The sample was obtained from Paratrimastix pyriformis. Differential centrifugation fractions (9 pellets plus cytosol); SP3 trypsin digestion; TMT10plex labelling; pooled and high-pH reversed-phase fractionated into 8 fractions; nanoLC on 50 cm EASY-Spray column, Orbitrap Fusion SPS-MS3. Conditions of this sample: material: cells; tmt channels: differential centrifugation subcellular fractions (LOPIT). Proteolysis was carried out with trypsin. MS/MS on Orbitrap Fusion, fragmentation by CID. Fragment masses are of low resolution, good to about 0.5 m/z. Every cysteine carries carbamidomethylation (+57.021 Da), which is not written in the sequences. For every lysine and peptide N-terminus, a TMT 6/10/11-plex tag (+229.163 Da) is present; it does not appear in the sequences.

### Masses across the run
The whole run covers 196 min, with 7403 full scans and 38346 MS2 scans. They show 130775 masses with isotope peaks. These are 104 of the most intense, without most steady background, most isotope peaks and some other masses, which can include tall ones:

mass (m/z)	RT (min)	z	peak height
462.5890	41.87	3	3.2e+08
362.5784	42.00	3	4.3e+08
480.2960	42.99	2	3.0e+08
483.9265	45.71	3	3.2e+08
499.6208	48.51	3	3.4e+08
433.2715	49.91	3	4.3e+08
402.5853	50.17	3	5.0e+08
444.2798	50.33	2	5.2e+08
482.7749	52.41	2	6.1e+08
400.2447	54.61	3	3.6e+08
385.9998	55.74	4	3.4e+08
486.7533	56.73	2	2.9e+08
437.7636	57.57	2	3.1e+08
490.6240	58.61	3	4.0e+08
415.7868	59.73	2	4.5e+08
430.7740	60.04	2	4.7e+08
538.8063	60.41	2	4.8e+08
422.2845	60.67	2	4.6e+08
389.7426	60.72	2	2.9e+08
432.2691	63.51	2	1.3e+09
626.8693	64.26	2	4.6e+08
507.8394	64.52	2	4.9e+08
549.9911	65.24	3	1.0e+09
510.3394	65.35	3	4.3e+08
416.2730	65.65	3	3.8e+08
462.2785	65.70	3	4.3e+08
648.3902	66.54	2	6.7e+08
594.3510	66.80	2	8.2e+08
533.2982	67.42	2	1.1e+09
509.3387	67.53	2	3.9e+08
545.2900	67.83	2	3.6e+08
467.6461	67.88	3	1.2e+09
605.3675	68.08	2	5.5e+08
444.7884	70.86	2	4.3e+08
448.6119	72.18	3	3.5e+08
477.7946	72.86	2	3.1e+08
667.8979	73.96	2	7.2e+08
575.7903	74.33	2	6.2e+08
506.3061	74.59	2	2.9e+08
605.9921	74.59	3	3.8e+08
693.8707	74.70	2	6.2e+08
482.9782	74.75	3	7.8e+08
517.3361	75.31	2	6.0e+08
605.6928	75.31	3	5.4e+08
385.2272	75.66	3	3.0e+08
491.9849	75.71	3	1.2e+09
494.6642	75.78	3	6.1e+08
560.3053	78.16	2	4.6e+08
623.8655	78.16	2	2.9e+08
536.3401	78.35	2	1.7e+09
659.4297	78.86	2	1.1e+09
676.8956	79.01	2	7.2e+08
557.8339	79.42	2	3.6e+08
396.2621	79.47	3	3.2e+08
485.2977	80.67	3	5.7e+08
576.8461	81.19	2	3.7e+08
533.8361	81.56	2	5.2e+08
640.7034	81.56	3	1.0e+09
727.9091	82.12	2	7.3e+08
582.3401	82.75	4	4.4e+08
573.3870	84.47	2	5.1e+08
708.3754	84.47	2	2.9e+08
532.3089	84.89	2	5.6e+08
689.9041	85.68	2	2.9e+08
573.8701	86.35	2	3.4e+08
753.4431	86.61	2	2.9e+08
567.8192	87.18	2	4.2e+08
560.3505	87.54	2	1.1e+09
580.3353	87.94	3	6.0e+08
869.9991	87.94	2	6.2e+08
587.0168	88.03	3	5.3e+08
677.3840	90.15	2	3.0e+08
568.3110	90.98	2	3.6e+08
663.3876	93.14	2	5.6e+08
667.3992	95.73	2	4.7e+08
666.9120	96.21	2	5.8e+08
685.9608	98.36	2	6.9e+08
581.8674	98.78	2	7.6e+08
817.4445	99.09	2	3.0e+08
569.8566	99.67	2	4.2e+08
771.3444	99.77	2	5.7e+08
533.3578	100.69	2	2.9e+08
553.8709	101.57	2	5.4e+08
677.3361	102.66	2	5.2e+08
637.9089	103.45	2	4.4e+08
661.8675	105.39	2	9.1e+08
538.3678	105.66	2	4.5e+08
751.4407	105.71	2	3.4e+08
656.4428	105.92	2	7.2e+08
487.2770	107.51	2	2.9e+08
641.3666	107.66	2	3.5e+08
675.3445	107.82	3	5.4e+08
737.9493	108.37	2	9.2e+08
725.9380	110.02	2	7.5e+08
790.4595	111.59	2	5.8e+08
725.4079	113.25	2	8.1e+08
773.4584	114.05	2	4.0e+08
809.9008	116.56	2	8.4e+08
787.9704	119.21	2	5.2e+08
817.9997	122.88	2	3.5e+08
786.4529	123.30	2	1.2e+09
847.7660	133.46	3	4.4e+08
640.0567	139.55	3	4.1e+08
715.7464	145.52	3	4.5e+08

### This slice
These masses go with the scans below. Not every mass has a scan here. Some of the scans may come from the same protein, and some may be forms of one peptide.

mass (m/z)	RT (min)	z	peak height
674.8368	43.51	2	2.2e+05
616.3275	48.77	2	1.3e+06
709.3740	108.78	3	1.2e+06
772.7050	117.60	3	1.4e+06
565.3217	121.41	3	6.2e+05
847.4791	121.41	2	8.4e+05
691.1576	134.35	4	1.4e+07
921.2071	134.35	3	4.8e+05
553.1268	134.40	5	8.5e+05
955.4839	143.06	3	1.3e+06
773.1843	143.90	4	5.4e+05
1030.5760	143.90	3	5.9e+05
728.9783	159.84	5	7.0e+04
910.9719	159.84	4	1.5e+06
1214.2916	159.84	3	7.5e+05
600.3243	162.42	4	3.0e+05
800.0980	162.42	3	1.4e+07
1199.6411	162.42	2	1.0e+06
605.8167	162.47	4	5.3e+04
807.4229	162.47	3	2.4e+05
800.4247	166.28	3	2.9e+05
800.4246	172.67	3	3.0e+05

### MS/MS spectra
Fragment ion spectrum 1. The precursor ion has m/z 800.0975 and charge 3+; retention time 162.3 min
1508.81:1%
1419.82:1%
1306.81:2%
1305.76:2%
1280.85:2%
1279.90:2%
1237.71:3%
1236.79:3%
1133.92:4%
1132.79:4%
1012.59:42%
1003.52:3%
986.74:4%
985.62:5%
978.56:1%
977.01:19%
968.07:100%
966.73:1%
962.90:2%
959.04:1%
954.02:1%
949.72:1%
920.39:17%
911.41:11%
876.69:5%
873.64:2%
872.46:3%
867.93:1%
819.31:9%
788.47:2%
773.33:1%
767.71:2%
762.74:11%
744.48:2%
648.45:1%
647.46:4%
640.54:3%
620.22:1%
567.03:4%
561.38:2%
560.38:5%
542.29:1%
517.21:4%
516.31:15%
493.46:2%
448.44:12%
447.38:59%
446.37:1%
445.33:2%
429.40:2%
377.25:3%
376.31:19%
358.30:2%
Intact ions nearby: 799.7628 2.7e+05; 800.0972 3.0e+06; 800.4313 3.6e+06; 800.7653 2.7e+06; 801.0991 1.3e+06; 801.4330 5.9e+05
Candidate peptides:
  QSAPCVLFFDELDSIAK	very high
Ion assignments: 376.31 is y1, 447.38 is y2, 647.46 is y4, 445.33 is b2, 516.31 is b3, 872.46 is b6, 985.62 is b7, 493.46 is b7++, 1132.79 is b8, 567.03 is b8++, 640.54 is b9++, 762.74 is b11++, 819.31 is b12++, 876.69 is b13++, 920.39 is b14++, 911.41 is b14-H2O++ or b14-NH3++, 377.25 is y1 isotope, 448.44 is y2 isotope, 517.21 is b3 isotope, 648.45 is y4 isotope, 873.64 is b6 isotope, 986.74 is b7 isotope

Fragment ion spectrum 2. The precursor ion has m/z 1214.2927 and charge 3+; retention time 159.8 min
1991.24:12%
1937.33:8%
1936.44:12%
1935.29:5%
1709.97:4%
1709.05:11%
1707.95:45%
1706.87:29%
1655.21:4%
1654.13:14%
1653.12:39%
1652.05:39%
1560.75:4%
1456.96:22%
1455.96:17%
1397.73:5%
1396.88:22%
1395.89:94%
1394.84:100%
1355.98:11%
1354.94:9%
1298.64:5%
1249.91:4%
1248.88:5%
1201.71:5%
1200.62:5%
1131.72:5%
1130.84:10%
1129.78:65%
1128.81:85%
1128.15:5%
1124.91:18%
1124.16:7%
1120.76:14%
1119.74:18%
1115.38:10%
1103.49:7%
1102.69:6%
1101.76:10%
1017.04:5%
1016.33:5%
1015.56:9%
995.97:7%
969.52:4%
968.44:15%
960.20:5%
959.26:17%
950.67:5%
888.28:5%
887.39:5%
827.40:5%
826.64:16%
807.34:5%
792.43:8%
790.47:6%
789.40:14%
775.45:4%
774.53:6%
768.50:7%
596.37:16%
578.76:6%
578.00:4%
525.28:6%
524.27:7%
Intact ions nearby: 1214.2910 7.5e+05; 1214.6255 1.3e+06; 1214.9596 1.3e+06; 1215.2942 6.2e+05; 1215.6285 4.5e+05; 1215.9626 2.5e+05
Candidate peptides:
  GSLATDIQLPETPVPSVPGSAPPPPPQDDAGLYQ	high
Ion assignments: 1103.49 is y10, 1200.62 is y11, 1394.84 is y13, 1706.87 is y17, 774.53 is b6, 1015.56 is b8, 1128.81 is b9, 1354.94 is b11, 1455.96 is b12, 1652.05 is b14, 826.64 is b14++, 1935.29 is b17, 968.44 is b17++, 1124.16 is b21++, 959.26 is b17-H2O++, 1115.38 is b21-H2O++, 1129.78 is b9 isotope, 1201.71 is y11 isotope, 1395.89 is y13 isotope, 1653.12 is b14 isotope

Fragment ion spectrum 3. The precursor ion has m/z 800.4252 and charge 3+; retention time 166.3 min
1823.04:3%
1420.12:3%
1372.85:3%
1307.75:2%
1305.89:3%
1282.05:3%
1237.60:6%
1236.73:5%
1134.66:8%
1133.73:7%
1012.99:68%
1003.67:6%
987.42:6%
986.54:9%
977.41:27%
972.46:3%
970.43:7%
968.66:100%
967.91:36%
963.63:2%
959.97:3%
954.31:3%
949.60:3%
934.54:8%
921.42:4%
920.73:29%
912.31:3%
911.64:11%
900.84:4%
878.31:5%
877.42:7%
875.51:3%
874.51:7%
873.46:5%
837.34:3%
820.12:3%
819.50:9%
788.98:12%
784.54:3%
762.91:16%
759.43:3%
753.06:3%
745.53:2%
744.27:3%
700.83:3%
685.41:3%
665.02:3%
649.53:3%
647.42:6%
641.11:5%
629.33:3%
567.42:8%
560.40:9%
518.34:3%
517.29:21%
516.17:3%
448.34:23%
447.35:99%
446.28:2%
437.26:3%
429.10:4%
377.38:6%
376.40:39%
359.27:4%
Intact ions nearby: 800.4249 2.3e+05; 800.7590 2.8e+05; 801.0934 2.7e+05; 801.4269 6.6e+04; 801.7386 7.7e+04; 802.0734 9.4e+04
Relative to scan 1, this peptide measures about 0.98 Da heavier. The peaks in common include that scan's b8++, b11++, b12++, b14++, y1, y2 and y4.
Candidate peptides:
  Q[Deamidated]SAPCVLFFDELDSIAK	very high
Ion assignments: 376.40 is y1, 447.35 is y2, 560.40 is y3, 647.42 is y4, 446.28 is b2, 517.29 is b3, 873.46 is b6, 986.54 is b7, 1133.73 is b8, 567.42 is b8++, 641.11 is b9++, 762.91 is b11++, 819.50 is b12++, 920.73 is b14++, 1012.99 is b16++, 745.53 is y5-NH3, 911.64 is b14-H2O++, 967.91 is b15-H2O++, 1003.67 is b16-H2O++, 977.41 is y15++ or b15++, 377.38 is y1 isotope, 448.34 is y2 isotope, 518.34 is b3 isotope, 987.42 is b7 isotope

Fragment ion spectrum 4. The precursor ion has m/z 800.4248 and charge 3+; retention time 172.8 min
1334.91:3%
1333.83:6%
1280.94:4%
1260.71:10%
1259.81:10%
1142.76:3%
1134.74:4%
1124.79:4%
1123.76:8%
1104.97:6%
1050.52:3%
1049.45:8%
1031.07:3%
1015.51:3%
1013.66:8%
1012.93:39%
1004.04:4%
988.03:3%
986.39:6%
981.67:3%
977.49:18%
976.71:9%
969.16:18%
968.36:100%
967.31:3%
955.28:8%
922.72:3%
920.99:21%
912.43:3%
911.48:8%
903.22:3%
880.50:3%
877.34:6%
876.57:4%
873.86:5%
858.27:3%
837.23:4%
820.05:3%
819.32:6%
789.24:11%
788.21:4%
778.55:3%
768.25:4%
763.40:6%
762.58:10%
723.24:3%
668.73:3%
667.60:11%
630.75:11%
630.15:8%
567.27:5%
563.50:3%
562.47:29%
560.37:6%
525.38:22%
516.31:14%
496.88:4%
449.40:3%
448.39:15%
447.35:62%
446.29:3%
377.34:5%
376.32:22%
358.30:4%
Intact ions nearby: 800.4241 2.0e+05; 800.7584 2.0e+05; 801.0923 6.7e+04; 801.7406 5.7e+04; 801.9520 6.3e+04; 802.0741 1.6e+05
The same precursor as scan 3, but 6 min later. The peaks in common include that scan's b2, b16++, y1 and y2.
Candidate peptides:
  Q[Deamidated]SAPCVLFFDELDSIAK	moderate
Ion assignments: 376.32 is y1, 447.35 is y2, 762.58 is y5, 446.29 is b2, 1012.93 is b16++, 358.30 is y1-H2O, 377.34 is y1 isotope, 448.39 is y2 isotope, 763.40 is y5 isotope

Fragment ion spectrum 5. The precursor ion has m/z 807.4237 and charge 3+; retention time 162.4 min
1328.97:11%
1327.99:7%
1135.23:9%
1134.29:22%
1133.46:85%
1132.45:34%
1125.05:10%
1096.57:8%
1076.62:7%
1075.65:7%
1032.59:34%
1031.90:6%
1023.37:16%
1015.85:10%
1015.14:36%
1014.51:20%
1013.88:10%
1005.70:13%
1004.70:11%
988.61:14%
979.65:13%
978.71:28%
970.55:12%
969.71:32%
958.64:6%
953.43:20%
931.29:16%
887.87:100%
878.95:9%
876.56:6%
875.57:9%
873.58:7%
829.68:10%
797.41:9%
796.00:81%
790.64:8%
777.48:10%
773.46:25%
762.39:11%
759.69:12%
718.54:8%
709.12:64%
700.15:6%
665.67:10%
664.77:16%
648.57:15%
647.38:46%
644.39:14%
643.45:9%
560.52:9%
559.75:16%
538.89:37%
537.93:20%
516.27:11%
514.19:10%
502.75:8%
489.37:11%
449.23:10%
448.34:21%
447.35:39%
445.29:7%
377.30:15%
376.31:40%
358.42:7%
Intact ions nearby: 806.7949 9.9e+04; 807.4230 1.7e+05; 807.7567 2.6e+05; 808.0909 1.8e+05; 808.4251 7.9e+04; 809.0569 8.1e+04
Compared with scan 1, this peptide measures about 21.98 Da heavier. The peaks in common include scan 1's b2, b3, b8, y1, y2 and y4. Moved by the same mass, divided by the ion's charge: that scan's b13++ to 887.87, b14++ to 931.29.
Candidate peptides:
  QSAPCVLFFDELDSIAK with a sodium ion in place of a proton (+21.982 Da); the site is not settled	high
Ion assignments: 376.31 is y1, 447.35 is y2, 647.38 is y4, 762.39 is y5, 875.57 is y6, 1004.70 is y7, 718.54 is y10++, 953.43 is y14++, 988.61 is y15++, 1031.90 is y16++, 445.29 is b2, 516.27 is b3, 1132.45 is b8, 709.12 is b10++, 887.87 is b13++, 931.29 is b14++, 700.15 is b10-H2O++, 978.71 is b15-H2O++, 773.46 is b5 or b11++, 1023.37 is b16++ or y16-H2O++, 377.30 is y1 isotope, 648.57 is y4 isotope, 876.56 is y6 isotope

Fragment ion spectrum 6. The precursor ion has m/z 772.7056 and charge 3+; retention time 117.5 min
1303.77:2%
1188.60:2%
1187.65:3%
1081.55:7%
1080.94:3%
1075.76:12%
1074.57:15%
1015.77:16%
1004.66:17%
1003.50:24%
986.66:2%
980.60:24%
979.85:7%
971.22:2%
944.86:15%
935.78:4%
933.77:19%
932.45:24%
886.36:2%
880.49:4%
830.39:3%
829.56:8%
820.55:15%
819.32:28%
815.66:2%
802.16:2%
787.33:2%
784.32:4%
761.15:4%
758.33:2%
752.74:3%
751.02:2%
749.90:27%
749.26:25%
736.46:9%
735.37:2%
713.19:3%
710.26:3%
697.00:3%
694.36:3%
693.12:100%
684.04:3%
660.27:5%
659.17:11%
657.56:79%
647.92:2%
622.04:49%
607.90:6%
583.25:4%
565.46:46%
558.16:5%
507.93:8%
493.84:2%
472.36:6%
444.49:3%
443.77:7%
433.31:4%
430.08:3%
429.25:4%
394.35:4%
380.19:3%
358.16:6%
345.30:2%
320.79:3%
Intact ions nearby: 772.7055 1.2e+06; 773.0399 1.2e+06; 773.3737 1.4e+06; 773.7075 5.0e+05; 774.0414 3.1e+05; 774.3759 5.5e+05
Candidate peptides:
  DTHGFVGADLAALCTEAAMH	very high
Ion assignments: 358.16 is y3, 429.25 is y4, 659.17 is y6, 819.32 is y7, 932.45 is y8, 1003.50 is y9, 1074.57 is y10, 1187.65 is y11, 345.30 is b1, 320.79 is b4++, 394.35 is b5++, 443.77 is b6++, 472.36 is b7++, 507.93 is b8++, 565.46 is b9++, 622.04 is b10++, 657.56 is b11++, 693.12 is b12++, 749.26 is b13++, 829.56 is b14++, 944.86 is b16++, 1015.77 is b18++, 660.27 is y6 isotope, 1004.66 is y9 isotope, 1075.76 is y10 isotope, 1188.60 is y11 isotope

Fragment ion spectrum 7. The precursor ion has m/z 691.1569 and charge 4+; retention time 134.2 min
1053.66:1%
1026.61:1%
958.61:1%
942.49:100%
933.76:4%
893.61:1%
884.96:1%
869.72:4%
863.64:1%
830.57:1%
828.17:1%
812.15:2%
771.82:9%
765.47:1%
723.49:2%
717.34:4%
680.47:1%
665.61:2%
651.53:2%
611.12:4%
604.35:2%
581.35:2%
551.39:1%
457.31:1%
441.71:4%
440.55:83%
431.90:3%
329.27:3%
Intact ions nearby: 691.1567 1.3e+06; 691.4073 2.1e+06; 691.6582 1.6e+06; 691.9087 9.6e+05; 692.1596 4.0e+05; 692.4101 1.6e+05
Candidate peptides:
  NLFILGATNRPDILDPAILRPGR	very high
Ion assignments: 329.27 is y3, 440.55 is y8++, 611.12 is y11++, 457.31 is b2, 830.57 is b5, 958.61 is b7, 665.61 is b10++, 771.82 is b12++, 942.49 is b15++

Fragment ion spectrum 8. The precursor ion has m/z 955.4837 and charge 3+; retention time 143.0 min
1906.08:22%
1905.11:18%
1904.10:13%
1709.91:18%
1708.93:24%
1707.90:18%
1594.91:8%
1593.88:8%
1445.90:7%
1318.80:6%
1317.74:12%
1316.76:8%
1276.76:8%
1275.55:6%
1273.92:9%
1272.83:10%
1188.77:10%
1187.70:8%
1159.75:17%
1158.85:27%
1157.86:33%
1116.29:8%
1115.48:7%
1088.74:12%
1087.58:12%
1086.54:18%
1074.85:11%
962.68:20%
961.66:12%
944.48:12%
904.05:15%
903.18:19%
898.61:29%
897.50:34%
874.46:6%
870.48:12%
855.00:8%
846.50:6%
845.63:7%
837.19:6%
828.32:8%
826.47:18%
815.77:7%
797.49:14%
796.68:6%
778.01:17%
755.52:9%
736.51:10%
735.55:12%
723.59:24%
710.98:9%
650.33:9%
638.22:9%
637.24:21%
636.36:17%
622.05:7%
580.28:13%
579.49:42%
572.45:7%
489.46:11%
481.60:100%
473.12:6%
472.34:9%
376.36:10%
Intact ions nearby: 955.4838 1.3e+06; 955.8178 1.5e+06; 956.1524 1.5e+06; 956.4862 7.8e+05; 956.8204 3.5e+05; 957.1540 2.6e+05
Candidate peptides:
  ELGPEAMETEEFDPVPEVM[Oxidation]IK	very high
Ion assignments: 376.36 is y1, 489.46 is y2, 636.36 is y3, 735.55 is y4, 961.66 is y6, 481.60 is y6++, 1157.86 is y8, 579.49 is y8++, 1272.83 is y9, 637.24 is y9++, 472.34 is b2, 755.52 is b5, 826.47 is b6, 1086.54 is b8, 1187.70 is b9, 1316.76 is b10, 1445.90 is b11, 723.59 is b11++, 1707.90 is b13, 903.18 is b14++, 1904.10 is b15, 1115.48 is b18++, 845.63 is b13-H2O++, 1087.58 is b8 isotope, 1158.85 is y8 isotope, 1273.92 is y9 isotope, 1905.11 is b15 isotope

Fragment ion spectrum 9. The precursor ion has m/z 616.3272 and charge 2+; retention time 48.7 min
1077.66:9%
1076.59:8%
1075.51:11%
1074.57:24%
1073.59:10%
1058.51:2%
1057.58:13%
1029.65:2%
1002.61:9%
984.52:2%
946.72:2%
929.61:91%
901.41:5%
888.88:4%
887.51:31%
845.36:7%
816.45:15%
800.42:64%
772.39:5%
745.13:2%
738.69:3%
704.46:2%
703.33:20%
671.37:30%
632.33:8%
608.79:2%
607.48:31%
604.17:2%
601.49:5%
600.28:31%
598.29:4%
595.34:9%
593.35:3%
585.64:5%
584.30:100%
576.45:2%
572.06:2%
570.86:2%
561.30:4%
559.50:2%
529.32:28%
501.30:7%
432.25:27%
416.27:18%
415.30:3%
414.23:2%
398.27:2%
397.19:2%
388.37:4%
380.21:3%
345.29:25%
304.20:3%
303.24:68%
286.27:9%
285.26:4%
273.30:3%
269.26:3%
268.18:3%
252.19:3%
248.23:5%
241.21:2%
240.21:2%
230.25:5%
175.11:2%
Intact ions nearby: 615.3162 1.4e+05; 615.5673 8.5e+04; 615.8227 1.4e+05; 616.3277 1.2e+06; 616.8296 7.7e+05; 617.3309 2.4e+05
Candidate peptides:
  DAIAAEEQR	very high
Ion assignments: 175.11 is y1, 303.24 is y2, 432.25 is y3, 561.30 is y4, 632.33 is y5, 703.33 is y6, 816.45 is y7, 887.51 is y8, 345.29 is b1, 416.27 is b2, 529.32 is b3, 600.28 is b4, 671.37 is b5, 800.42 is b6, 929.61 is b7, 1057.58 is b8, 285.26 is y2-H2O, 286.27 is y2-NH3, 414.23 is y3-H2O, 415.30 is y3-NH3, 388.37 is a2, 501.30 is a3, 607.48 is precursor-H2O++, 704.46 is y6 isotope, 1058.51 is b8 isotope

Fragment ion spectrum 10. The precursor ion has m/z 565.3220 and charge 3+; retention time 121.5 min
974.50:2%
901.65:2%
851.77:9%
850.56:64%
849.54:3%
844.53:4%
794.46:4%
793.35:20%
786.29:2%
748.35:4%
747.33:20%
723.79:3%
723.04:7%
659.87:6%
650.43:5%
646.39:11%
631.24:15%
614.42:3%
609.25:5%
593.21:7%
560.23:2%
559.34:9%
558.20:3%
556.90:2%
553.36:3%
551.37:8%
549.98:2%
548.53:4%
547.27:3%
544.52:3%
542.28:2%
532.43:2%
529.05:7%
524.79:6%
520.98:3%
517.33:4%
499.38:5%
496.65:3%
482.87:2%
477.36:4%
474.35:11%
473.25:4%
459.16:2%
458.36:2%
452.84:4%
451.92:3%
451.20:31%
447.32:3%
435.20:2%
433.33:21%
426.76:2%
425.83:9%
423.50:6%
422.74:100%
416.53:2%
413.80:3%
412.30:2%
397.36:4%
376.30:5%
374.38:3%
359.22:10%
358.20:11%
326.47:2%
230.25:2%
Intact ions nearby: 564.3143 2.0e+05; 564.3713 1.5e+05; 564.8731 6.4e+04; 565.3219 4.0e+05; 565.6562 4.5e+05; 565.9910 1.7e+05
Candidate peptides:
  GVLFFGPPGCGK	very high
Ion assignments: 376.30 is y1, 433.33 is y2, 650.43 is y4, 747.33 is y5, 844.53 is y6, 422.74 is y6++, 451.20 is y7++, 524.79 is y8++, 499.38 is b3, 646.39 is b4, 850.56 is b6, 425.83 is b6++, 474.35 is b7++, 551.37 is b9++, 631.24 is b10++, 659.87 is b11++, 358.20 is a2 or y1-H2O, 559.34 is precursor-H2O+++, 748.35 is y5 isotope

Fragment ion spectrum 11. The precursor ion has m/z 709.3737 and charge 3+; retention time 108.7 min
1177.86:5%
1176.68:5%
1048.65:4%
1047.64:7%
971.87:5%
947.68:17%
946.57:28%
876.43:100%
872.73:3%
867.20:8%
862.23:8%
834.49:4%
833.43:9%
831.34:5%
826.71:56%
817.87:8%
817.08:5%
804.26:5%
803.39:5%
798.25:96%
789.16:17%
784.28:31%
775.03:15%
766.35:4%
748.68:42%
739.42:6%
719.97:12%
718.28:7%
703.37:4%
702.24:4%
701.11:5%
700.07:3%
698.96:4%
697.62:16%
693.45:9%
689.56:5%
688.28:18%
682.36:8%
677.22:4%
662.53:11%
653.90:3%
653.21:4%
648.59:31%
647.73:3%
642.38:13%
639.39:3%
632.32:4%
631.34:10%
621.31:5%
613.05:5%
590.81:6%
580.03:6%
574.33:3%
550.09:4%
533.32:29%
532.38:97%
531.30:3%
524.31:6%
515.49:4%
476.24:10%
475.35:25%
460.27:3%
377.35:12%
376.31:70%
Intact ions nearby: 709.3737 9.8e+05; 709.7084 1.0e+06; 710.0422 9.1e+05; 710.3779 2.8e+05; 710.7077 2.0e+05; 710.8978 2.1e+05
Candidate peptides:
  VMNQMLTEM[Oxidation]DGVGVK	very high
Ion assignments: 376.31 is y1, 475.35 is y2, 532.38 is y3, 631.34 is y4, 590.81 is y9++, 460.27 is b2, 574.33 is b3, 833.43 is b5, 946.57 is b6, 1047.64 is b7, 524.31 is b7++, 1176.68 is b8, 662.53 is b9++, 719.97 is b10++, 748.68 is b11++, 798.25 is b12++, 826.71 is b13++, 789.16 is b12-H2O++, 867.20 is b14-H2O++, 817.87 is b13-H2O++ or b13-NH3++, 377.35 is y1 isotope, 476.24 is y2 isotope, 533.32 is y3 isotope, 632.32 is y4 isotope, 834.49 is b5 isotope, 947.68 is b6 isotope, 1048.65 is b7 isotope

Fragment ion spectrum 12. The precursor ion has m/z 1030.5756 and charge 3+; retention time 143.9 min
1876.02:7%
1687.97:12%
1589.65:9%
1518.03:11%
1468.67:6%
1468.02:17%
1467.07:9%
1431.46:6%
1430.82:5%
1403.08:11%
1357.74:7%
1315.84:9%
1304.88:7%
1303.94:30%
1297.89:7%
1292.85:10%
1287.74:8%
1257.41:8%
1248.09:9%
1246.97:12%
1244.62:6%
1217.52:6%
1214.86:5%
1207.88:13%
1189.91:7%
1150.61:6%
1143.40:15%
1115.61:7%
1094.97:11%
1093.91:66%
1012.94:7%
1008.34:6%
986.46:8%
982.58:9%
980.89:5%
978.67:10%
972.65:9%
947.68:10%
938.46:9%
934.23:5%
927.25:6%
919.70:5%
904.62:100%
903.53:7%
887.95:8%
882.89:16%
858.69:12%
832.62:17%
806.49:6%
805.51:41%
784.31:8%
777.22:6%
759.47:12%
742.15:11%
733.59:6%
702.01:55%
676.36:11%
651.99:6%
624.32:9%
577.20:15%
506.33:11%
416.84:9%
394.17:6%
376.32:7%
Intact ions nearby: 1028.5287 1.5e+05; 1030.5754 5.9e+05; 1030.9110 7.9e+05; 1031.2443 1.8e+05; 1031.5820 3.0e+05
Candidate peptides:
  EFAVEVPNVTWADVGGLEDVKK	very high
Ion assignments: 376.32 is y1, 733.59 is y2, 832.62 is y3, 416.84 is y3++, 947.68 is y4, 1189.91 is y6, 1246.97 is y7, 624.32 is y7++, 1303.94 is y8, 1403.08 is y9, 702.01 is y9++, 1518.03 is y10, 759.47 is y10++, 887.95 is y12++, 1876.02 is y13, 938.46 is y13++, 1093.91 is y16++, 1143.40 is y17++, 1207.88 is y18++, 1257.41 is y19++, 1292.85 is y20++, 506.33 is b2, 676.36 is b4, 805.51 is b5, 904.62 is b6, 1115.61 is b8, 1214.86 is b9, 1315.84 is b10, 1687.97 is b13, 1297.89 is b10-H2O, 1287.74 is a10, 806.49 is b5 isotope, 1248.09 is y7 isotope, 1304.88 is y8 isotope

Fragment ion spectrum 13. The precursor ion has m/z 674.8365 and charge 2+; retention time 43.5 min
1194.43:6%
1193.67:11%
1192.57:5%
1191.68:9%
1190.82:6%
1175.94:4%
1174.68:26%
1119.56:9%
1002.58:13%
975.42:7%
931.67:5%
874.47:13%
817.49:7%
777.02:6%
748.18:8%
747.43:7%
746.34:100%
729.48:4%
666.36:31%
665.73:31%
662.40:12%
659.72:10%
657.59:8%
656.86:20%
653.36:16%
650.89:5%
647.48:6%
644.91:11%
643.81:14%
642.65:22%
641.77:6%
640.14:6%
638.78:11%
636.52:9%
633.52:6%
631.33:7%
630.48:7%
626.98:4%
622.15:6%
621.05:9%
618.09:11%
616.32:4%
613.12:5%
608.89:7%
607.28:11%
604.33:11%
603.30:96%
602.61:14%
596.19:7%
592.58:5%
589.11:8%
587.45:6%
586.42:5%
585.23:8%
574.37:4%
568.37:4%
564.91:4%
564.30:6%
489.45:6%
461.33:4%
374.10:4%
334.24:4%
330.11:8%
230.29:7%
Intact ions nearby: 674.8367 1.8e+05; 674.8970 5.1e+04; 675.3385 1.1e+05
Candidate peptides:
  GSSLGDAGGAGDR	very high
Ion assignments: 603.30 is y7, 975.42 is y11, 374.10 is b2, 461.33 is b3, 574.37 is b4, 746.34 is b6, 817.49 is b7, 874.47 is b8, 931.67 is b9, 1002.58 is b10, 1174.68 is b12, 330.11 is y3-NH3, 585.23 is y7-H2O, 665.73 is precursor-H2O++, 604.33 is y7 isotope, 747.43 is b6 isotope

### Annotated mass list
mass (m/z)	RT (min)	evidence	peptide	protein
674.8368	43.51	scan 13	GSSLGDAGGAGDR	Cell division control protein 48 E (A0ABQ8UE22)
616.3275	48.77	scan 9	DAIAAEEQR	Cell division control protein 48 E (A0ABQ8UE22)
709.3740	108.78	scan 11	VMNQMLTEM[Oxidation]DGVGVK	Cell division control protein 48 E (A0ABQ8UE22)
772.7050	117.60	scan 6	DTHGFVGADLAALCTEAAMH	Cell division control protein 48 E (A0ABQ8UE22)
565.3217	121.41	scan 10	GVLFFGPPGCGK	Cell division control protein 48 E (A0ABQ8UE22)
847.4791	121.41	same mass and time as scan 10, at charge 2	GVLFFGPPGCGK	Cell division control protein 48 E (A0ABQ8UE22)
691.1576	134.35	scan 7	NLFILGATNRPDILDPAILRPGR	Cell division control protein 48 E (A0ABQ8UE22)
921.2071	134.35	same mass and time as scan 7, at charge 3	NLFILGATNRPDILDPAILRPGR	Cell division control protein 48 E (A0ABQ8UE22)
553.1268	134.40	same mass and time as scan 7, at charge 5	NLFILGATNRPDILDPAILRPGR	Cell division control protein 48 E (A0ABQ8UE22)
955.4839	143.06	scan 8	ELGPEAMETEEFDPVPEVM[Oxidation]IK	Cell division control protein 48 E (A0ABQ8UE22)
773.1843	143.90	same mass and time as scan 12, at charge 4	EFAVEVPNVTWADVGGLEDVKK	Cell division control protein 48 E (A0ABQ8UE22)
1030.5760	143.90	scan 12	EFAVEVPNVTWADVGGLEDVKK	Cell division control protein 48 E (A0ABQ8UE22)
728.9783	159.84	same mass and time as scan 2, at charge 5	GSLATDIQLPETPVPSVPGSAPPPPPQDDAGLYQ	Cell division control protein 48 E (A0ABQ8UE22)
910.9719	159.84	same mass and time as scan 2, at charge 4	GSLATDIQLPETPVPSVPGSAPPPPPQDDAGLYQ	Cell division control protein 48 E (A0ABQ8UE22)
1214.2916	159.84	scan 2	GSLATDIQLPETPVPSVPGSAPPPPPQDDAGLYQ	Cell division control protein 48 E (A0ABQ8UE22)
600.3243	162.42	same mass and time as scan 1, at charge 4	QSAPCVLFFDELDSIAK	Cell division control protein 48 E (A0ABQ8UE22)
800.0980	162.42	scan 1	QSAPCVLFFDELDSIAK	Cell division control protein 48 E (A0ABQ8UE22)
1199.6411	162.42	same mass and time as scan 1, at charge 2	QSAPCVLFFDELDSIAK	Cell division control protein 48 E (A0ABQ8UE22)
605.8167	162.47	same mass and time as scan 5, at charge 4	QSAPCVLFFDELDSIAK with a sodium ion in place of a proton (+21.982 Da) (unlocalised)	Cell division control protein 48 E (A0ABQ8UE22)
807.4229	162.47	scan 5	QSAPCVLFFDELDSIAK plus a sodium ion in place of a proton (+21.982 Da), site not determined	Cell division control protein 48 E (A0ABQ8UE22)
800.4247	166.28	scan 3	Q[Deamidated]SAPCVLFFDELDSIAK	Cell division control protein 48 E (A0ABQ8UE22)
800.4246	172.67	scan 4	Q[Deamidated]SAPCVLFFDELDSIAK (uncertain)	Cell division control protein 48 E (A0ABQ8UE22), if the peptide is right

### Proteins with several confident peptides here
- Scans 1, 2, 3, 5, 6, 7, 8, 9, 10, 11, 12 and 13: 10 peptides of Cell division control protein 48 E (PAPYR_6990, A0ABQ8UE22). These scans cover residues 468-487, 532-553, 579-590, 634-650, 653-680, 682-704, 767-775, 778-798 and 831-864 of its 864 residues. Scan 4 may belong here too.